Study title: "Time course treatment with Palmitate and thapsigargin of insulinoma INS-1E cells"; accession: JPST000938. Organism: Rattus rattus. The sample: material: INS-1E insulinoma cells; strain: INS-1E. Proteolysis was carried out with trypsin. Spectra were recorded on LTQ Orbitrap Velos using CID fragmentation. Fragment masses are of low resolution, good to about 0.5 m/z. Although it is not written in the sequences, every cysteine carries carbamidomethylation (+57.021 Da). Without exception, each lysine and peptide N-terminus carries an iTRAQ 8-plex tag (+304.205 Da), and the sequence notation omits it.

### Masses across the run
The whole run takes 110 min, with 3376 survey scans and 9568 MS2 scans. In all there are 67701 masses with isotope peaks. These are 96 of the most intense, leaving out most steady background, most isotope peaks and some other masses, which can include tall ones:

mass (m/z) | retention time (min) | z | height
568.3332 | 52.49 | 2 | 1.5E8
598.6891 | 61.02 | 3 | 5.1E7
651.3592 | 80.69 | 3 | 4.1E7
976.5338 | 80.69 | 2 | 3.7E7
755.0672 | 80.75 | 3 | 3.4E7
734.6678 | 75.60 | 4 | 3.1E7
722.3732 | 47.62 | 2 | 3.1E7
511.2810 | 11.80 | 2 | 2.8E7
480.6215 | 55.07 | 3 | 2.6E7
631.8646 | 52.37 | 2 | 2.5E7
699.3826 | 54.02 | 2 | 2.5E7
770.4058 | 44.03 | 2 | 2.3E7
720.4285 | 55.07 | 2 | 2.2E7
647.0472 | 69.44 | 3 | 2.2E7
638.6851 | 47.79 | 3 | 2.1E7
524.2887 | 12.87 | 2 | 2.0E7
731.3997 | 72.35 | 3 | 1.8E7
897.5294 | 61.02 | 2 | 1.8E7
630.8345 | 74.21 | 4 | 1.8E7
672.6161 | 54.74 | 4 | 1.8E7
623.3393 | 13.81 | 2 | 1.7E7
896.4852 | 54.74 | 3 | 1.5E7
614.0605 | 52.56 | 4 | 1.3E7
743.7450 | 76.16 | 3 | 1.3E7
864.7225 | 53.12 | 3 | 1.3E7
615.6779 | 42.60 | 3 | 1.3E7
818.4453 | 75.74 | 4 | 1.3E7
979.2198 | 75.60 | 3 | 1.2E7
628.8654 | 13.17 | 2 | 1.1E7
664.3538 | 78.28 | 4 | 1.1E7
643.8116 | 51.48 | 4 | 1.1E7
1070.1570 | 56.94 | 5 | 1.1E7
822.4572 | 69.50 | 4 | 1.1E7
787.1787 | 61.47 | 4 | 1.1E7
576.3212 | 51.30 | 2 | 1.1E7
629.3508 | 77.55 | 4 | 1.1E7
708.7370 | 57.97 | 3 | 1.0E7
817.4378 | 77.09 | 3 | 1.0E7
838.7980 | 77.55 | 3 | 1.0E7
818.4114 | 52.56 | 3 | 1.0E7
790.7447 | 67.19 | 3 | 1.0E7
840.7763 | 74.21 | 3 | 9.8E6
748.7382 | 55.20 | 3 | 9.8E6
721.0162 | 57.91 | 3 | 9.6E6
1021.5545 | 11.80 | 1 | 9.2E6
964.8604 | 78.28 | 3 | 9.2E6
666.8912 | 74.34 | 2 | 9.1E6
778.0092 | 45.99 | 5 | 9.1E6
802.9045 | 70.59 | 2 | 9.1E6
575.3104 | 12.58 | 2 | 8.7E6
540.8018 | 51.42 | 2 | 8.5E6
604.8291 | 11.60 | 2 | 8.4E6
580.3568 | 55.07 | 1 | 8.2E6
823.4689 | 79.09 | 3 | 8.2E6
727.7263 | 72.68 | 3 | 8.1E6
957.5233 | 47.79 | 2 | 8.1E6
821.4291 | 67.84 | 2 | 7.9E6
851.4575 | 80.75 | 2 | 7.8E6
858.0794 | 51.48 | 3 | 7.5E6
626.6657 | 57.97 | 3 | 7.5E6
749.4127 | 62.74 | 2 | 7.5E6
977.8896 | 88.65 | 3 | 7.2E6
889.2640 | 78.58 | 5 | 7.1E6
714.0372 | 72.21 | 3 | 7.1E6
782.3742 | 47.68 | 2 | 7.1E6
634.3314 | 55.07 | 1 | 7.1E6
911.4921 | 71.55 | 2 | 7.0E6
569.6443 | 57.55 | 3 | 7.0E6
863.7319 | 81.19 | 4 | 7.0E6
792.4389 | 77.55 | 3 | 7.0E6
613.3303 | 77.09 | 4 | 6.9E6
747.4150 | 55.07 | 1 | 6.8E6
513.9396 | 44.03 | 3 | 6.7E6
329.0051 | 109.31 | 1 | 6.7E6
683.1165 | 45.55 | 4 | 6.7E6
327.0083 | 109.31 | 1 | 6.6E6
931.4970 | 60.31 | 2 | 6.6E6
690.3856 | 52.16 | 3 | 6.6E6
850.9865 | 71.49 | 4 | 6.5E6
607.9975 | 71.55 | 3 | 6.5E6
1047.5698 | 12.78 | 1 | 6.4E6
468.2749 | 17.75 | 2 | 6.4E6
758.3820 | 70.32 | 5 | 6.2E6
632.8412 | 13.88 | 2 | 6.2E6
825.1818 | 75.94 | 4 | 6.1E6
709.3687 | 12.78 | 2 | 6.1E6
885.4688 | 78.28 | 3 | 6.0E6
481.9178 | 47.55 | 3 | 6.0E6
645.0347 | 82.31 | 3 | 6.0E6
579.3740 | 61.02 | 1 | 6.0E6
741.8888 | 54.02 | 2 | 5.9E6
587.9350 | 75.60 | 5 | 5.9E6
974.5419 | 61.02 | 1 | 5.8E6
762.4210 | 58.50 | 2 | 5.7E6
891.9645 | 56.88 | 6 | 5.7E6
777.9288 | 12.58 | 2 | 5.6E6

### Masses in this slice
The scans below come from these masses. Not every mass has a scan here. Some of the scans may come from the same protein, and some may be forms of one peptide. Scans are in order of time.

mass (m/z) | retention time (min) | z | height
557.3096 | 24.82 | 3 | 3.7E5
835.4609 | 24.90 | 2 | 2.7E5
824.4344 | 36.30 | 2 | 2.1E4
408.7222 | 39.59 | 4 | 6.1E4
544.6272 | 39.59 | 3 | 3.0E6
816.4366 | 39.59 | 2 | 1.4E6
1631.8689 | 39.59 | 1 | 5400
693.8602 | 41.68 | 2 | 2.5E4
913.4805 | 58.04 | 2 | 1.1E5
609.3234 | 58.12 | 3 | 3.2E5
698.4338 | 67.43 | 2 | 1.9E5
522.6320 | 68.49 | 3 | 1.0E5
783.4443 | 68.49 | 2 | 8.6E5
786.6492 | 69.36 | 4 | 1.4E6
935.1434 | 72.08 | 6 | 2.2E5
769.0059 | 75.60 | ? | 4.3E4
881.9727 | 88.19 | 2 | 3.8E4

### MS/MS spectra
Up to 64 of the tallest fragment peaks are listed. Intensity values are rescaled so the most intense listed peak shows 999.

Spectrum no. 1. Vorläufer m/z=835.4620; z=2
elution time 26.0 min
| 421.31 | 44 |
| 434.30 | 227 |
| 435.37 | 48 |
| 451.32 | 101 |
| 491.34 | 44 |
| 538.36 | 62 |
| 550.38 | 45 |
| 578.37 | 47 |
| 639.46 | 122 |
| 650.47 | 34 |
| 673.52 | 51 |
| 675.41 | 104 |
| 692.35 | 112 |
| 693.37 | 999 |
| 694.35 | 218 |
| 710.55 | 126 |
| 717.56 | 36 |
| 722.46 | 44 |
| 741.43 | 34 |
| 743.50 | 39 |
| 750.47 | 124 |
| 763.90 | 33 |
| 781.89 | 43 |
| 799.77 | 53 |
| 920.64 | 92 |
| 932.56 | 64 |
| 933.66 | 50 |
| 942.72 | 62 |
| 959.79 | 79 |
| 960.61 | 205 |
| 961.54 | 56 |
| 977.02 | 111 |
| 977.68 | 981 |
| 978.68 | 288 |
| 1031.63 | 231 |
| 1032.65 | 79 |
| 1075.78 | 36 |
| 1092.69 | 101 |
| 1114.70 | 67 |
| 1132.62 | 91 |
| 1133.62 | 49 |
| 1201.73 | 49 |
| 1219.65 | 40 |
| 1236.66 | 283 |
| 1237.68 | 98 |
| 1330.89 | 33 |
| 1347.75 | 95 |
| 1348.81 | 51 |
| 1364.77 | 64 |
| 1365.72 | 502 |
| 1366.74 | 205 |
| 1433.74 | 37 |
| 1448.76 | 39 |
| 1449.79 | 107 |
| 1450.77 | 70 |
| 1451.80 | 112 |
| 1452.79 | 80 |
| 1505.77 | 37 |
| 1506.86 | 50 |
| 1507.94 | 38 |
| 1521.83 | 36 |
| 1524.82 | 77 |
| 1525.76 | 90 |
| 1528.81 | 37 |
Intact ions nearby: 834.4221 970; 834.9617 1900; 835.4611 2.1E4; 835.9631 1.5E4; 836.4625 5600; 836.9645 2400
Peptide: EGSDGPLATSK [99%]
Fragment ions: 434.30 [b1], 435.37 [b1 isotope], 451.32 [y1], 491.34 [b2], 538.36 [y2], 550.38 [a3], 578.37 [b3], 639.46 [y3], 675.41 [b4-H2O], 693.37 [b4], 694.35 [b4 isotope], 710.55 [y4], 722.46 [a5], 750.47 [b5], 920.64 [y6], 932.56 [a7], 959.79 [y7-H2O], 960.61 [b7 or y7-NH3], 977.68 [y7], 978.68 [y7 isotope], 1031.63 [b8], 1032.65 [b8 isotope], 1092.69 [y8], 1114.70 [b9-H2O], 1132.62 [b9], 1133.62 [b9 isotope], 1201.73 [b10-H2O], 1219.65 [b10], 1236.66 [y10], 1237.68 [y10 isotope]

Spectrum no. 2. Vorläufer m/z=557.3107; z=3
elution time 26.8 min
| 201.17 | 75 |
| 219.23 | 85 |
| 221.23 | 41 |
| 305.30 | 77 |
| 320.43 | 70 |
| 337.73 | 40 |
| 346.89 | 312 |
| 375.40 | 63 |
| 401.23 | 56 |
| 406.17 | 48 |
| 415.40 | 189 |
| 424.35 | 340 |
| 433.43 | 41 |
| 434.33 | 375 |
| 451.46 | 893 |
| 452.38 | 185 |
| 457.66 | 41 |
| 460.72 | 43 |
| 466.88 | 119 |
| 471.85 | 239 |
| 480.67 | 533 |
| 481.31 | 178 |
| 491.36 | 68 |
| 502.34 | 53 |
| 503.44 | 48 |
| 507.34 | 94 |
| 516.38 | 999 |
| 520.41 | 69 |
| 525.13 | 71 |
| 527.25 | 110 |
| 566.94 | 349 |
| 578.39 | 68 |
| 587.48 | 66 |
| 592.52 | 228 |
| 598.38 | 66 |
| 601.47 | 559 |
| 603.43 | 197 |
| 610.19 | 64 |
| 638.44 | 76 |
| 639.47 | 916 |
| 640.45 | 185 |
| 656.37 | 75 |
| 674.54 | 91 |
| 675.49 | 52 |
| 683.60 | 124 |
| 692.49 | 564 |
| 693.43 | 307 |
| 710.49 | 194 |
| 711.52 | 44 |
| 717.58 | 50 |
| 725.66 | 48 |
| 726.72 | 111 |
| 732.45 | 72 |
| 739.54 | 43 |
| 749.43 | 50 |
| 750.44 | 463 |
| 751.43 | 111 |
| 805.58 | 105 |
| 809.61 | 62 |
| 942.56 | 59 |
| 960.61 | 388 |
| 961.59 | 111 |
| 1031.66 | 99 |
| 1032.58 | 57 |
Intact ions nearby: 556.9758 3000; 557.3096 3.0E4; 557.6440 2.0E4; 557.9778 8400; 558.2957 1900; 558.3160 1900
The same neutral mass as scan 1, at another charge. Recurring here: that scan's b1, b2, b3, b5, b8, y1, y3 and y4.
Peptide: EGSDGPLATSK [99%]
Fragment ions: 320.43 [y3++], 415.40 [b6-H2O++], 424.35 [b6++], 433.43 [y1-H2O], 434.33 [b1], 451.46 [y1], 452.38 [y1 isotope], 471.85 [b7-H2O++], 491.36 [b2], 507.34 [b8-H2O++], 516.38 [b8++], 520.41 [y2-H2O], 566.94 [b9++], 578.39 [b3], 601.47 [b10-H2O++], 639.47 [y3], 640.45 [y3 isotope], 692.49 [y4-H2O], 710.49 [y4], 711.52 [y4 isotope], 732.45 [b5-H2O], 750.44 [b5], 751.43 [b5 isotope], 805.58 [y5-H2O], 942.56 [b7-H2O], 960.61 [b7], 961.59 [b7 isotope], 1031.66 [b8], 1032.58 [b8 isotope]

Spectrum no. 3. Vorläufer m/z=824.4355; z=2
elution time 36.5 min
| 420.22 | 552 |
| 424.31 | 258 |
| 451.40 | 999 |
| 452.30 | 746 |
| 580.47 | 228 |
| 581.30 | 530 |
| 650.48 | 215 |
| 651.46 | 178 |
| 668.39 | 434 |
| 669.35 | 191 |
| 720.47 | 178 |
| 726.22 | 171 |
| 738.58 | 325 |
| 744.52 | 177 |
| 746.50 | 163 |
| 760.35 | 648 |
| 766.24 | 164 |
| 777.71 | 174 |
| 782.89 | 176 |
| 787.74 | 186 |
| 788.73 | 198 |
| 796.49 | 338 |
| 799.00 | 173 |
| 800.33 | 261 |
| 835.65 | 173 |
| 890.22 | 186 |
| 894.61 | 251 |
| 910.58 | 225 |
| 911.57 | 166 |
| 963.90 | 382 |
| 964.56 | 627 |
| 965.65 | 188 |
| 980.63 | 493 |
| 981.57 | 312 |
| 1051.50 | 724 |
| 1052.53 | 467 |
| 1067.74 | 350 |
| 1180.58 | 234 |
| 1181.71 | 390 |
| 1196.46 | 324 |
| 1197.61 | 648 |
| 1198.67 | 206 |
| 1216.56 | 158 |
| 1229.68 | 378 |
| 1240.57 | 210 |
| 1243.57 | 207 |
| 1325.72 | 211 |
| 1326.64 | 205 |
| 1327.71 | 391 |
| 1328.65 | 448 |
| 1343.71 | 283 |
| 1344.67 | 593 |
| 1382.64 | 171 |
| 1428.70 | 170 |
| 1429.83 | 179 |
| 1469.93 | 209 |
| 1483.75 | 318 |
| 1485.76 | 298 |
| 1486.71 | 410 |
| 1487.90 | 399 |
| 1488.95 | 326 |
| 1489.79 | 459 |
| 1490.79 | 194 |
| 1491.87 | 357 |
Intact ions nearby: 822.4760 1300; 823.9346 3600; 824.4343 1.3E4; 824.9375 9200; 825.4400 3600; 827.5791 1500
Peptide: FESP(ox)ESAEK [75%]
Fragment ions: 424.31 [a1], 451.40 [y1], 580.47 [y2], 581.30 [b2], 650.48 [b3-H2O], 651.46 [y3], 668.39 [b3], 669.35 [b3 isotope], 720.47 [y4-H2O], 738.58 [y4], 910.58 [b5], 911.57 [b5 isotope], 980.63 [y6], 981.57 [y6 isotope], 1067.74 [y7], 1196.46 [y8], 1197.61 [b8], 1198.67 [b8 isotope]

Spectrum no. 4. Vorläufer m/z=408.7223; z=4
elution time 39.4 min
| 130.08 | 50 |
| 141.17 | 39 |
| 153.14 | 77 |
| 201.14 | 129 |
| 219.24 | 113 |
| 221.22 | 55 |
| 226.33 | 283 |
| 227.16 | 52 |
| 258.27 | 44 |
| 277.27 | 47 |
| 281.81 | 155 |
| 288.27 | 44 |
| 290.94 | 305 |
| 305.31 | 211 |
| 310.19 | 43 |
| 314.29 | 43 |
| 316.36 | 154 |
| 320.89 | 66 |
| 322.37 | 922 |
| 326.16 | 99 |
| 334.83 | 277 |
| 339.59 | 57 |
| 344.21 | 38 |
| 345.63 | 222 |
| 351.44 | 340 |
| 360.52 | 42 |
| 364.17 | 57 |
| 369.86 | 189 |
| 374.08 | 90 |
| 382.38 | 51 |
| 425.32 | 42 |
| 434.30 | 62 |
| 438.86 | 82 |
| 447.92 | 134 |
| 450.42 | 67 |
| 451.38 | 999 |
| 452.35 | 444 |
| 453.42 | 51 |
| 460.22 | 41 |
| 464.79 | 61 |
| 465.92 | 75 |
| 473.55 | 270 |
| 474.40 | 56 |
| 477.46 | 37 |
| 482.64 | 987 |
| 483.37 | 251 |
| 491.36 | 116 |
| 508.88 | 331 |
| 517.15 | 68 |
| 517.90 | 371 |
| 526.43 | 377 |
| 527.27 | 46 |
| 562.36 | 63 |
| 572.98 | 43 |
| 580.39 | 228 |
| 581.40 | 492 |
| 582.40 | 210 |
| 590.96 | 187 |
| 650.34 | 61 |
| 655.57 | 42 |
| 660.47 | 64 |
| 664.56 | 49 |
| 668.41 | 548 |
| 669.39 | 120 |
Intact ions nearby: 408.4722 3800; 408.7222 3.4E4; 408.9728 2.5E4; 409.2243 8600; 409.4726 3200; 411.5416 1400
Peptide: FESPESAEK [99%]
Fragment ions: 226.33 [y1++], 290.94 [y2++], 369.86 [y4++], 438.86 [b5-H2O++], 447.92 [b5++], 451.38 [y1], 482.64 [y6++ or b6-H2O++], 491.36 [b6++], 526.43 [y7++], 562.36 [y2-H2O], 580.39 [y2], 581.40 [b2], 582.40 [b2 isotope], 590.96 [y8++], 668.41 [b3], 669.39 [b3 isotope]

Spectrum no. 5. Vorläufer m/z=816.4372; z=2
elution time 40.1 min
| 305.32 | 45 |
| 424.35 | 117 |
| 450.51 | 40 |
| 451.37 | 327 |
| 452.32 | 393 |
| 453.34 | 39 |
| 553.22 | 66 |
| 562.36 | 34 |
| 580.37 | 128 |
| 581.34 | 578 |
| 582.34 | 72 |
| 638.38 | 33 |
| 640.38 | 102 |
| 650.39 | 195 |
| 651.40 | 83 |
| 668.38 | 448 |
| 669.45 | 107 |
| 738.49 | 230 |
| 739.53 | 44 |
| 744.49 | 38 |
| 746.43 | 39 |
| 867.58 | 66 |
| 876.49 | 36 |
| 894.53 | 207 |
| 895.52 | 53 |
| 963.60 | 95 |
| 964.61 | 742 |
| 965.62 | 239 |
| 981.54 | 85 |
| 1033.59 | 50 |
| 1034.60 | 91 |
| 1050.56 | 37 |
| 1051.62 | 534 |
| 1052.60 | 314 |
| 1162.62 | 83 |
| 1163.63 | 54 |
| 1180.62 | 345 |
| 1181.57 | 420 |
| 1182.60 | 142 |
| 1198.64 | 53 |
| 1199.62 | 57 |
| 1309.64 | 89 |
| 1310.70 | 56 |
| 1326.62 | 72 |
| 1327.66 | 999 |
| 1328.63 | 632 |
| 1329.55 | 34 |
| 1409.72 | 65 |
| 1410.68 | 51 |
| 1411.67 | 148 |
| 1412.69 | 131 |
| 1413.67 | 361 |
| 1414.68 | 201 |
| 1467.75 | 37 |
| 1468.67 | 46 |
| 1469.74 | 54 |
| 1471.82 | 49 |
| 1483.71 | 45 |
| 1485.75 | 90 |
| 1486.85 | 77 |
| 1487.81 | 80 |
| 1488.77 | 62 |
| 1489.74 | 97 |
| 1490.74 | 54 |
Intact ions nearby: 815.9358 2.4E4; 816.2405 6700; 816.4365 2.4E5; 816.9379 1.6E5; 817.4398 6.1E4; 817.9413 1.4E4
Same neutral mass as scan 4, at another charge. The peaks in common include scan 4's b2, b3, y1 and y2.
Peptide: FESPESAEK [99%]
Fragment ions: 424.35 [a1], 451.37 [y1], 452.32 [b1], 453.34 [b1 isotope], 553.22 [a2], 562.36 [y2-H2O], 580.37 [y2], 581.34 [b2], 582.34 [b2 isotope], 640.38 [a3], 650.39 [b3-H2O], 651.40 [y3], 668.38 [b3], 669.45 [b3 isotope], 738.49 [y4], 739.53 [y4 isotope], 867.58 [y5], 876.49 [b5-H2O], 894.53 [b5], 895.52 [b5 isotope], 963.60 [b6-H2O], 964.61 [y6], 965.62 [y6 isotope], 981.54 [b6], 1033.59 [y7-H2O], 1034.60 [b7-H2O or y7-NH3], 1051.62 [y7], 1162.62 [y8-H2O], 1180.62 [y8], 1181.57 [b8], 1182.60 [b8 isotope]

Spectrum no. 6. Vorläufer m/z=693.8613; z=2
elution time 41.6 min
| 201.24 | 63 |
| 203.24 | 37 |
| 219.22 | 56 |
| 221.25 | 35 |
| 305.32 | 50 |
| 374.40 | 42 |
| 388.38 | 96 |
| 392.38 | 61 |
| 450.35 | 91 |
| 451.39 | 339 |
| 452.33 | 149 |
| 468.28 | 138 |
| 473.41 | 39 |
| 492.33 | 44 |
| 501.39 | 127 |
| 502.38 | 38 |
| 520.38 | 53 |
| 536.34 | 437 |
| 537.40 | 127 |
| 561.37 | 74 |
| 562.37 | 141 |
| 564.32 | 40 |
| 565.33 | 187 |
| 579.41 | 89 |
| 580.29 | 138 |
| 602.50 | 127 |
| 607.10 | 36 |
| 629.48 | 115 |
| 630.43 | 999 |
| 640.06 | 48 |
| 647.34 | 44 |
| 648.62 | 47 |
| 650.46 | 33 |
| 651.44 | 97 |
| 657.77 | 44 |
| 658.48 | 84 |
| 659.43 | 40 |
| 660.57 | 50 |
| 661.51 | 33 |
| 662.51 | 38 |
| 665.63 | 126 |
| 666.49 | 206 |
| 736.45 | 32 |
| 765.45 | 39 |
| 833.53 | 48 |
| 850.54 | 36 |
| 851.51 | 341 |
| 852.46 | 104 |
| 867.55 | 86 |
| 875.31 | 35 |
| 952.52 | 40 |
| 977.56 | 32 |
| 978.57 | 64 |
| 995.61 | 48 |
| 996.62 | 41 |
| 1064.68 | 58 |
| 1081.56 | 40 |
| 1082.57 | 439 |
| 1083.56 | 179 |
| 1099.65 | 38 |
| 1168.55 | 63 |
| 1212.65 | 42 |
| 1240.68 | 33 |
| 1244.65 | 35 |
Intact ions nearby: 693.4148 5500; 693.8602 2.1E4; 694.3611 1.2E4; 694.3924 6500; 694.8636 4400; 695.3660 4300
Peptide: SQSEDTFLR [99%]
Fragment ions: 392.38 [b1], 492.33 [a2], 520.38 [b2], 536.34 [y4], 537.40 [y4 isotope], 579.41 [a3], 651.44 [y5], 736.45 [b4], 833.53 [b5-H2O], 850.54 [y7-NH3], 851.51 [b5], 852.46 [b5 isotope], 867.55 [y7], 952.52 [b6], 977.56 [y8-H2O], 978.57 [y8-NH3], 995.61 [y8], 1081.56 [b7-H2O], 1082.57 [b7-NH3], 1083.56 [b7-NH3 isotope], 1099.65 [b7], 1212.65 [b8]

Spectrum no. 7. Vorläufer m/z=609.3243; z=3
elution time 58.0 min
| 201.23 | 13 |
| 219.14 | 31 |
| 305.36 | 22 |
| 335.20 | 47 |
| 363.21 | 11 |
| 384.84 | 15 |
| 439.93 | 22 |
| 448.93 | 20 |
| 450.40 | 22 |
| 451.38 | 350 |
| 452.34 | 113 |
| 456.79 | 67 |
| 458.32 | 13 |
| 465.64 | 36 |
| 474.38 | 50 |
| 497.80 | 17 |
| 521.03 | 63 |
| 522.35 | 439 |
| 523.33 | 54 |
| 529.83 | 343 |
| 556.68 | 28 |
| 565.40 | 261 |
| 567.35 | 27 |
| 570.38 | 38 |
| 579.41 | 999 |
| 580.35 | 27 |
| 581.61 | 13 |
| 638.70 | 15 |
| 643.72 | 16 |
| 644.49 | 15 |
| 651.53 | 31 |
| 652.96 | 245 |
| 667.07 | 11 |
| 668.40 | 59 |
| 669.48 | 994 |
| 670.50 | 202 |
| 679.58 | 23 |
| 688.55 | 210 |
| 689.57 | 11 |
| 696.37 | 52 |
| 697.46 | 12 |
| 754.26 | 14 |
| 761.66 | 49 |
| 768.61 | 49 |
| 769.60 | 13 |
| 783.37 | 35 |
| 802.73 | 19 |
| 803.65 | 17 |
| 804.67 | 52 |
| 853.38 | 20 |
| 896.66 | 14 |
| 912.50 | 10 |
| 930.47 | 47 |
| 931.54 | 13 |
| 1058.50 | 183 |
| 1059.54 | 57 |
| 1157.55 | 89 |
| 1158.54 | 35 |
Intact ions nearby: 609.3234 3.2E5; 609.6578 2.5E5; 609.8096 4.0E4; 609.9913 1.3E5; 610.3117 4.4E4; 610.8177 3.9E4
Peptide: FDESM(ox)QVFAK [99%]
Fragment ions: 335.20 [y3++], 448.93 [y5++], 451.38 [y1], 456.79 [b5-H2O++], 522.35 [y2 or y6++], 529.83 [b6++], 567.35 [b2], 570.38 [b7-H2O++], 579.41 [b7++], 651.53 [y3-H2O], 652.96 [b8++], 668.40 [a3], 669.48 [y3], 670.50 [y3 isotope], 688.55 [b9++], 696.37 [b3], 697.46 [b3 isotope], 768.61 [y4], 769.60 [y4 isotope], 783.37 [b4], 930.47 [b5], 931.54 [b5 isotope], 1058.50 [b6], 1059.54 [b6 isotope], 1157.55 [b7], 1158.54 [b7 isotope]

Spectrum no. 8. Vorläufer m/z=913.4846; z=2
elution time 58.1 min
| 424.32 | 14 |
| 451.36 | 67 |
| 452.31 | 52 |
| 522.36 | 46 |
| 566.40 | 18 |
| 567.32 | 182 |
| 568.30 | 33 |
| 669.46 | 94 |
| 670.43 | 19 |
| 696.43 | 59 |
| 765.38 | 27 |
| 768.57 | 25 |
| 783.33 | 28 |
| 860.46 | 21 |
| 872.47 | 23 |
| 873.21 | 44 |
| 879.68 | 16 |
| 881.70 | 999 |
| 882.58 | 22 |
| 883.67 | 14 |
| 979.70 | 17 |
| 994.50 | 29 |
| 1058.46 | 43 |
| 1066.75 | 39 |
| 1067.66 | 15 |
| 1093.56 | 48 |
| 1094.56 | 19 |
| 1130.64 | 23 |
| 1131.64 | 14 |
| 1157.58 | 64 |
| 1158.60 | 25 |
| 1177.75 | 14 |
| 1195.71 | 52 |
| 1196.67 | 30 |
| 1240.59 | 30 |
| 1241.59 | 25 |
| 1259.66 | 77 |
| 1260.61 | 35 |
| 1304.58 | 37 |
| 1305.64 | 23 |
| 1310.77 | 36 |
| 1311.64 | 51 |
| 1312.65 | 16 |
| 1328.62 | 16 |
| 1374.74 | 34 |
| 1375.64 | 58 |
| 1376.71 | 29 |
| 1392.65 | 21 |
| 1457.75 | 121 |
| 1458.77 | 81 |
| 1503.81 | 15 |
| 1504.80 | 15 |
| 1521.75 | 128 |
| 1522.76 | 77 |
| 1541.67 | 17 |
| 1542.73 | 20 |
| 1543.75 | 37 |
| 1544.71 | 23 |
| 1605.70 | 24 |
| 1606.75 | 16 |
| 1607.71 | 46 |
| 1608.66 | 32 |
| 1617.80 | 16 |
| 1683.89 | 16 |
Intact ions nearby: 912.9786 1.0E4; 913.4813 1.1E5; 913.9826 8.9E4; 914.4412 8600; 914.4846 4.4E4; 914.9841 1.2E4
Same neutral mass as scan 7, at another charge and at about the same time. Recurring here: that scan's b2, b3, b4, b6, b7, y1, y3 and y4.
Peptide: FDESM(ox)QVFAK [99%]
Fragment ions: 424.32 [a1], 451.36 [y1], 452.31 [b1], 522.36 [y2], 567.32 [b2], 568.30 [b2 isotope], 669.46 [y3], 670.43 [y3 isotope], 696.43 [b3], 765.38 [b4-H2O], 768.57 [y4], 783.33 [b4], 1058.46 [b6], 1130.64 [y7], 1131.64 [y7 isotope], 1157.58 [b7], 1158.60 [b7 isotope], 1259.66 [y8], 1260.61 [y8 isotope], 1304.58 [b8], 1305.64 [b8 isotope], 1374.74 [y9], 1375.64 [b9], 1376.71 [b9 isotope]

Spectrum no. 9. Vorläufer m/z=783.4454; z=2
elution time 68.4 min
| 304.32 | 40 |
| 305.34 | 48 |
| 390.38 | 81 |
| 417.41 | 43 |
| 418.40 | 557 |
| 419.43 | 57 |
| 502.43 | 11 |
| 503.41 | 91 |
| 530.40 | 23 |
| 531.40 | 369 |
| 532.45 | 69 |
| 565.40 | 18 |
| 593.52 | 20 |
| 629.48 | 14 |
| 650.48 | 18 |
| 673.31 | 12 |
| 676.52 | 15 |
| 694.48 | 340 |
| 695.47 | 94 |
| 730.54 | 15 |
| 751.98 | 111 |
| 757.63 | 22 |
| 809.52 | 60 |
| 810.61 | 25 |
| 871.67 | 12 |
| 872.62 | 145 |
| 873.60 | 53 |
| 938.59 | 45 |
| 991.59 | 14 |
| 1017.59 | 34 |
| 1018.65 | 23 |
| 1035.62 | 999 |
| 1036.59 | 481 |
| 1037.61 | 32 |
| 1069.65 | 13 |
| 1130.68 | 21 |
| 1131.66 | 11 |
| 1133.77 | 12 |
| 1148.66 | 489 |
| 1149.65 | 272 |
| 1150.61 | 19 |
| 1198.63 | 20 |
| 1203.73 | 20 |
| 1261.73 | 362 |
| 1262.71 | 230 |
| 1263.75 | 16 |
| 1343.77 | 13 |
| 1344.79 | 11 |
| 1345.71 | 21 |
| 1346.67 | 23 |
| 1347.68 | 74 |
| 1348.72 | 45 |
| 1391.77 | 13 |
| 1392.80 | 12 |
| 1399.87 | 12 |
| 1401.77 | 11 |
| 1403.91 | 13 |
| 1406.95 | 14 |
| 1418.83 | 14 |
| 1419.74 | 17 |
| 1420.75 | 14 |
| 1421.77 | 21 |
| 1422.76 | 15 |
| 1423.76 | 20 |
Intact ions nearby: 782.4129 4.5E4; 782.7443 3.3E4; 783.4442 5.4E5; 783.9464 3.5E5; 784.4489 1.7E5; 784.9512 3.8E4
Peptide: LLPEDTFTVAR [99%]
Fragment ions: 390.38 [a1], 418.40 [b1], 419.43 [b1 isotope], 503.41 [a2], 531.40 [b2], 532.45 [b2 isotope], 694.48 [y6], 695.47 [y6 isotope], 757.63 [b4], 809.52 [y7], 810.61 [y7 isotope], 872.62 [b5], 873.60 [b5 isotope], 938.59 [y8], 1017.59 [y9-H2O], 1035.62 [y9], 1036.59 [y9 isotope], 1130.68 [y10-H2O], 1148.66 [y10], 1149.65 [y10 isotope], 1203.73 [b8-H2O]

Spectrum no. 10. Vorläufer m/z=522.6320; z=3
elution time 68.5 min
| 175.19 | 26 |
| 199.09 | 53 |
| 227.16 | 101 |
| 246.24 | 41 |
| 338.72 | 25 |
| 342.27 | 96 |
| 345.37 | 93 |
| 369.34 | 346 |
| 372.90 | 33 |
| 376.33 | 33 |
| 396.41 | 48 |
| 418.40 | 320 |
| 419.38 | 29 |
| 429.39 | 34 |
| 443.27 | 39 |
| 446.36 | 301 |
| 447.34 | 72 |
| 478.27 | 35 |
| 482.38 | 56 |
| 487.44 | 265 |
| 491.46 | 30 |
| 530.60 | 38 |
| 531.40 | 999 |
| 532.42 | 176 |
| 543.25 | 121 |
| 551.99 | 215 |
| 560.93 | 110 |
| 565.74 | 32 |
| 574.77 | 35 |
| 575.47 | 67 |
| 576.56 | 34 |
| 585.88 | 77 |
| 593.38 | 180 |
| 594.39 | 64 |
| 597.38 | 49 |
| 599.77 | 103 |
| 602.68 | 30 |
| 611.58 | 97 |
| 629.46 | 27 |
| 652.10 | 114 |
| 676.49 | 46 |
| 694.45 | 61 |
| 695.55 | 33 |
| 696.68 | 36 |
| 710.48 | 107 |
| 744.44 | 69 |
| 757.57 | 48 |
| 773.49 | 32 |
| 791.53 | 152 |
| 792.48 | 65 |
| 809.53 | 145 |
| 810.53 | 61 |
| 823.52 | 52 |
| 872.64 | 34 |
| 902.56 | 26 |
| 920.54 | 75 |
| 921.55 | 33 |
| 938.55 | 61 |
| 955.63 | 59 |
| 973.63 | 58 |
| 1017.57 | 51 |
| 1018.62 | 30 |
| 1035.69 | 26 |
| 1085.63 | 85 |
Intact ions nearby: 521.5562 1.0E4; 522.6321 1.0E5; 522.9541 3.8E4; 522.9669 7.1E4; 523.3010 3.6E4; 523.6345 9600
Same neutral mass as scan 9, at another charge and at about the same time. Recurring here: that scan's b1, b2, b4, b5, y6, y7, y8 and y9.
Peptide: LLPEDTFTVAR [99%]
Fragment ions: 175.19 [y1], 246.24 [y2], 345.37 [y3], 418.40 [b1], 419.38 [b1 isotope], 446.36 [y4], 447.34 [y4 isotope], 487.44 [b6++], 531.40 [b2], 532.42 [b2 isotope], 551.99 [b7-H2O++], 560.93 [b7++], 593.38 [y5], 594.39 [y5 isotope], 611.58 [b8++], 652.10 [b9-H2O++], 676.49 [y6-H2O], 694.45 [y6], 695.55 [y6 isotope], 757.57 [b4], 791.53 [y7-H2O], 809.53 [y7], 810.53 [y7 isotope], 872.64 [b5], 920.54 [y8-H2O], 938.55 [y8], 955.63 [b6-H2O], 973.63 [b6], 1017.57 [y9-H2O], 1018.62 [y9-H2O isotope], 1035.69 [y9]

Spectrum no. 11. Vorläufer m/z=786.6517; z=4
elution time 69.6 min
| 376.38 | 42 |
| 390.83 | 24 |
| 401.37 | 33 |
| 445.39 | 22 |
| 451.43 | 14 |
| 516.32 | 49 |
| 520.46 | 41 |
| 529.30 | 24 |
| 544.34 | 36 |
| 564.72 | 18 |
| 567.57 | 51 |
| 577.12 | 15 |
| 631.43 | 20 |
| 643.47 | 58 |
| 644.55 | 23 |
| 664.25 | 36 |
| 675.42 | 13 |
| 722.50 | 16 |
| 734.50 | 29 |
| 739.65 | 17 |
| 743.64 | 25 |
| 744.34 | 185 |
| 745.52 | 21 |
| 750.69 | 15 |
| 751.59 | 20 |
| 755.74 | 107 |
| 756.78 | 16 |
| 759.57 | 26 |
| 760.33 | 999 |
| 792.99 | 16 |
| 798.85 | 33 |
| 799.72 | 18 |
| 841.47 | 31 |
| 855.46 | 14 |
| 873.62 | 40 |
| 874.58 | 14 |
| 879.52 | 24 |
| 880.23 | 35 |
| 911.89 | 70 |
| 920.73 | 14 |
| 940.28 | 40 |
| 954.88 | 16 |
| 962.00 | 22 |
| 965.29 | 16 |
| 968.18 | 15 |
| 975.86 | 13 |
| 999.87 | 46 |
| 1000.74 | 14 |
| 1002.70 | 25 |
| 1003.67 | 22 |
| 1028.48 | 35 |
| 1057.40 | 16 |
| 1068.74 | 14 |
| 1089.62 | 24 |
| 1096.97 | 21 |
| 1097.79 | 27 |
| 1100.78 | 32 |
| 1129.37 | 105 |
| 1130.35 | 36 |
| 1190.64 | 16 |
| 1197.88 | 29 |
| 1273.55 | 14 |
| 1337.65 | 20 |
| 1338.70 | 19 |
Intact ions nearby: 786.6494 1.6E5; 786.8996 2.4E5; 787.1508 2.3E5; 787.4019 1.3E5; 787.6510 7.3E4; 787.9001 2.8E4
Peptide: unknown

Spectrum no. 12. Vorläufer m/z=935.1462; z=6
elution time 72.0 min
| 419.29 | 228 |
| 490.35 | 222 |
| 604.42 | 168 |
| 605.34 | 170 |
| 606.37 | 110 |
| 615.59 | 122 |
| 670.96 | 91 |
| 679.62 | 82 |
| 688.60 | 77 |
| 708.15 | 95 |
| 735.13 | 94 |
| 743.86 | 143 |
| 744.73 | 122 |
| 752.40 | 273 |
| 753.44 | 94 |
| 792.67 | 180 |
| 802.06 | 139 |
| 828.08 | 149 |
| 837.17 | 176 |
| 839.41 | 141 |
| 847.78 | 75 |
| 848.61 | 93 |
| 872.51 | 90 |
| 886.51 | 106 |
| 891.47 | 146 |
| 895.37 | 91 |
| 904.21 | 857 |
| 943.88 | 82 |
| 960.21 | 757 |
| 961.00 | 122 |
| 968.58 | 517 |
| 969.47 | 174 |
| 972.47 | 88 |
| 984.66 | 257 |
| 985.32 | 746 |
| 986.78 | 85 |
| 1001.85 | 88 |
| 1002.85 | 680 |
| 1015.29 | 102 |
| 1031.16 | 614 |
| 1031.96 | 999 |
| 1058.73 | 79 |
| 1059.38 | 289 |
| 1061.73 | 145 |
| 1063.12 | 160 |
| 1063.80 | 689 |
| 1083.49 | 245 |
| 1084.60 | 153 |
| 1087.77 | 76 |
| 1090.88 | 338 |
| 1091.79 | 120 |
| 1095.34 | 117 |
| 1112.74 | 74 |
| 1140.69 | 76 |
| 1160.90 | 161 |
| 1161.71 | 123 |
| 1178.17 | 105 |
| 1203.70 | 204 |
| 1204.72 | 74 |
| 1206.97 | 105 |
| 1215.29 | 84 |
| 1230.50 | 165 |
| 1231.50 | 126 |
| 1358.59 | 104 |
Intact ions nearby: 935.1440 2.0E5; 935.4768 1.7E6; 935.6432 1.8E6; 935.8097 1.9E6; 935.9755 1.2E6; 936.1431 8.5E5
Peptide: not identified

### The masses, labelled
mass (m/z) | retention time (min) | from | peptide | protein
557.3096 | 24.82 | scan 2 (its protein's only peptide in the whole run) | EGSDGPLATSK | Srpra (rests on one peptide)
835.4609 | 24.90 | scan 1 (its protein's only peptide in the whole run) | EGSDGPLATSK | Srpra (rests on one peptide)
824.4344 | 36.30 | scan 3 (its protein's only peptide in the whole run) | FESP(ox)ESAEK (uncertain) | Myef2, if the peptide is right (rests on one peptide)
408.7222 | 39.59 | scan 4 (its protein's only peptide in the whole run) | FESPESAEK | Myef2 (rests on one peptide)
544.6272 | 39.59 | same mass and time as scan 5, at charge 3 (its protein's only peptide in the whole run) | FESPESAEK | Myef2 (rests on one peptide)
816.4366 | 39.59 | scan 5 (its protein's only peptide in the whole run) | FESPESAEK | Myef2 (rests on one peptide)
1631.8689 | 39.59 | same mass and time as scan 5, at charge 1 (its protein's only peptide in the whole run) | FESPESAEK | Myef2 (rests on one peptide)
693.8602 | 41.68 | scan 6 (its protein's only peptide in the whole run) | SQSEDTFLR | Znf652 (rests on one peptide)
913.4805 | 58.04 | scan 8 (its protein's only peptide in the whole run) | FDESM(ox)QVFAK | Vps39 (rests on one peptide)
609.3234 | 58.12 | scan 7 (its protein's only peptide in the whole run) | FDESM(ox)QVFAK | Vps39 (rests on one peptide)
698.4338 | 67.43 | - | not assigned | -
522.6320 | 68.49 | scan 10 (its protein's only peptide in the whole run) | LLPEDTFTVAR | Txndc11 (rests on one peptide)
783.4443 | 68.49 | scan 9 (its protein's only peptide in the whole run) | LLPEDTFTVAR | Txndc11 (rests on one peptide)
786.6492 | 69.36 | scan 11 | not assigned | -
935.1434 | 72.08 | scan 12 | not assigned | -
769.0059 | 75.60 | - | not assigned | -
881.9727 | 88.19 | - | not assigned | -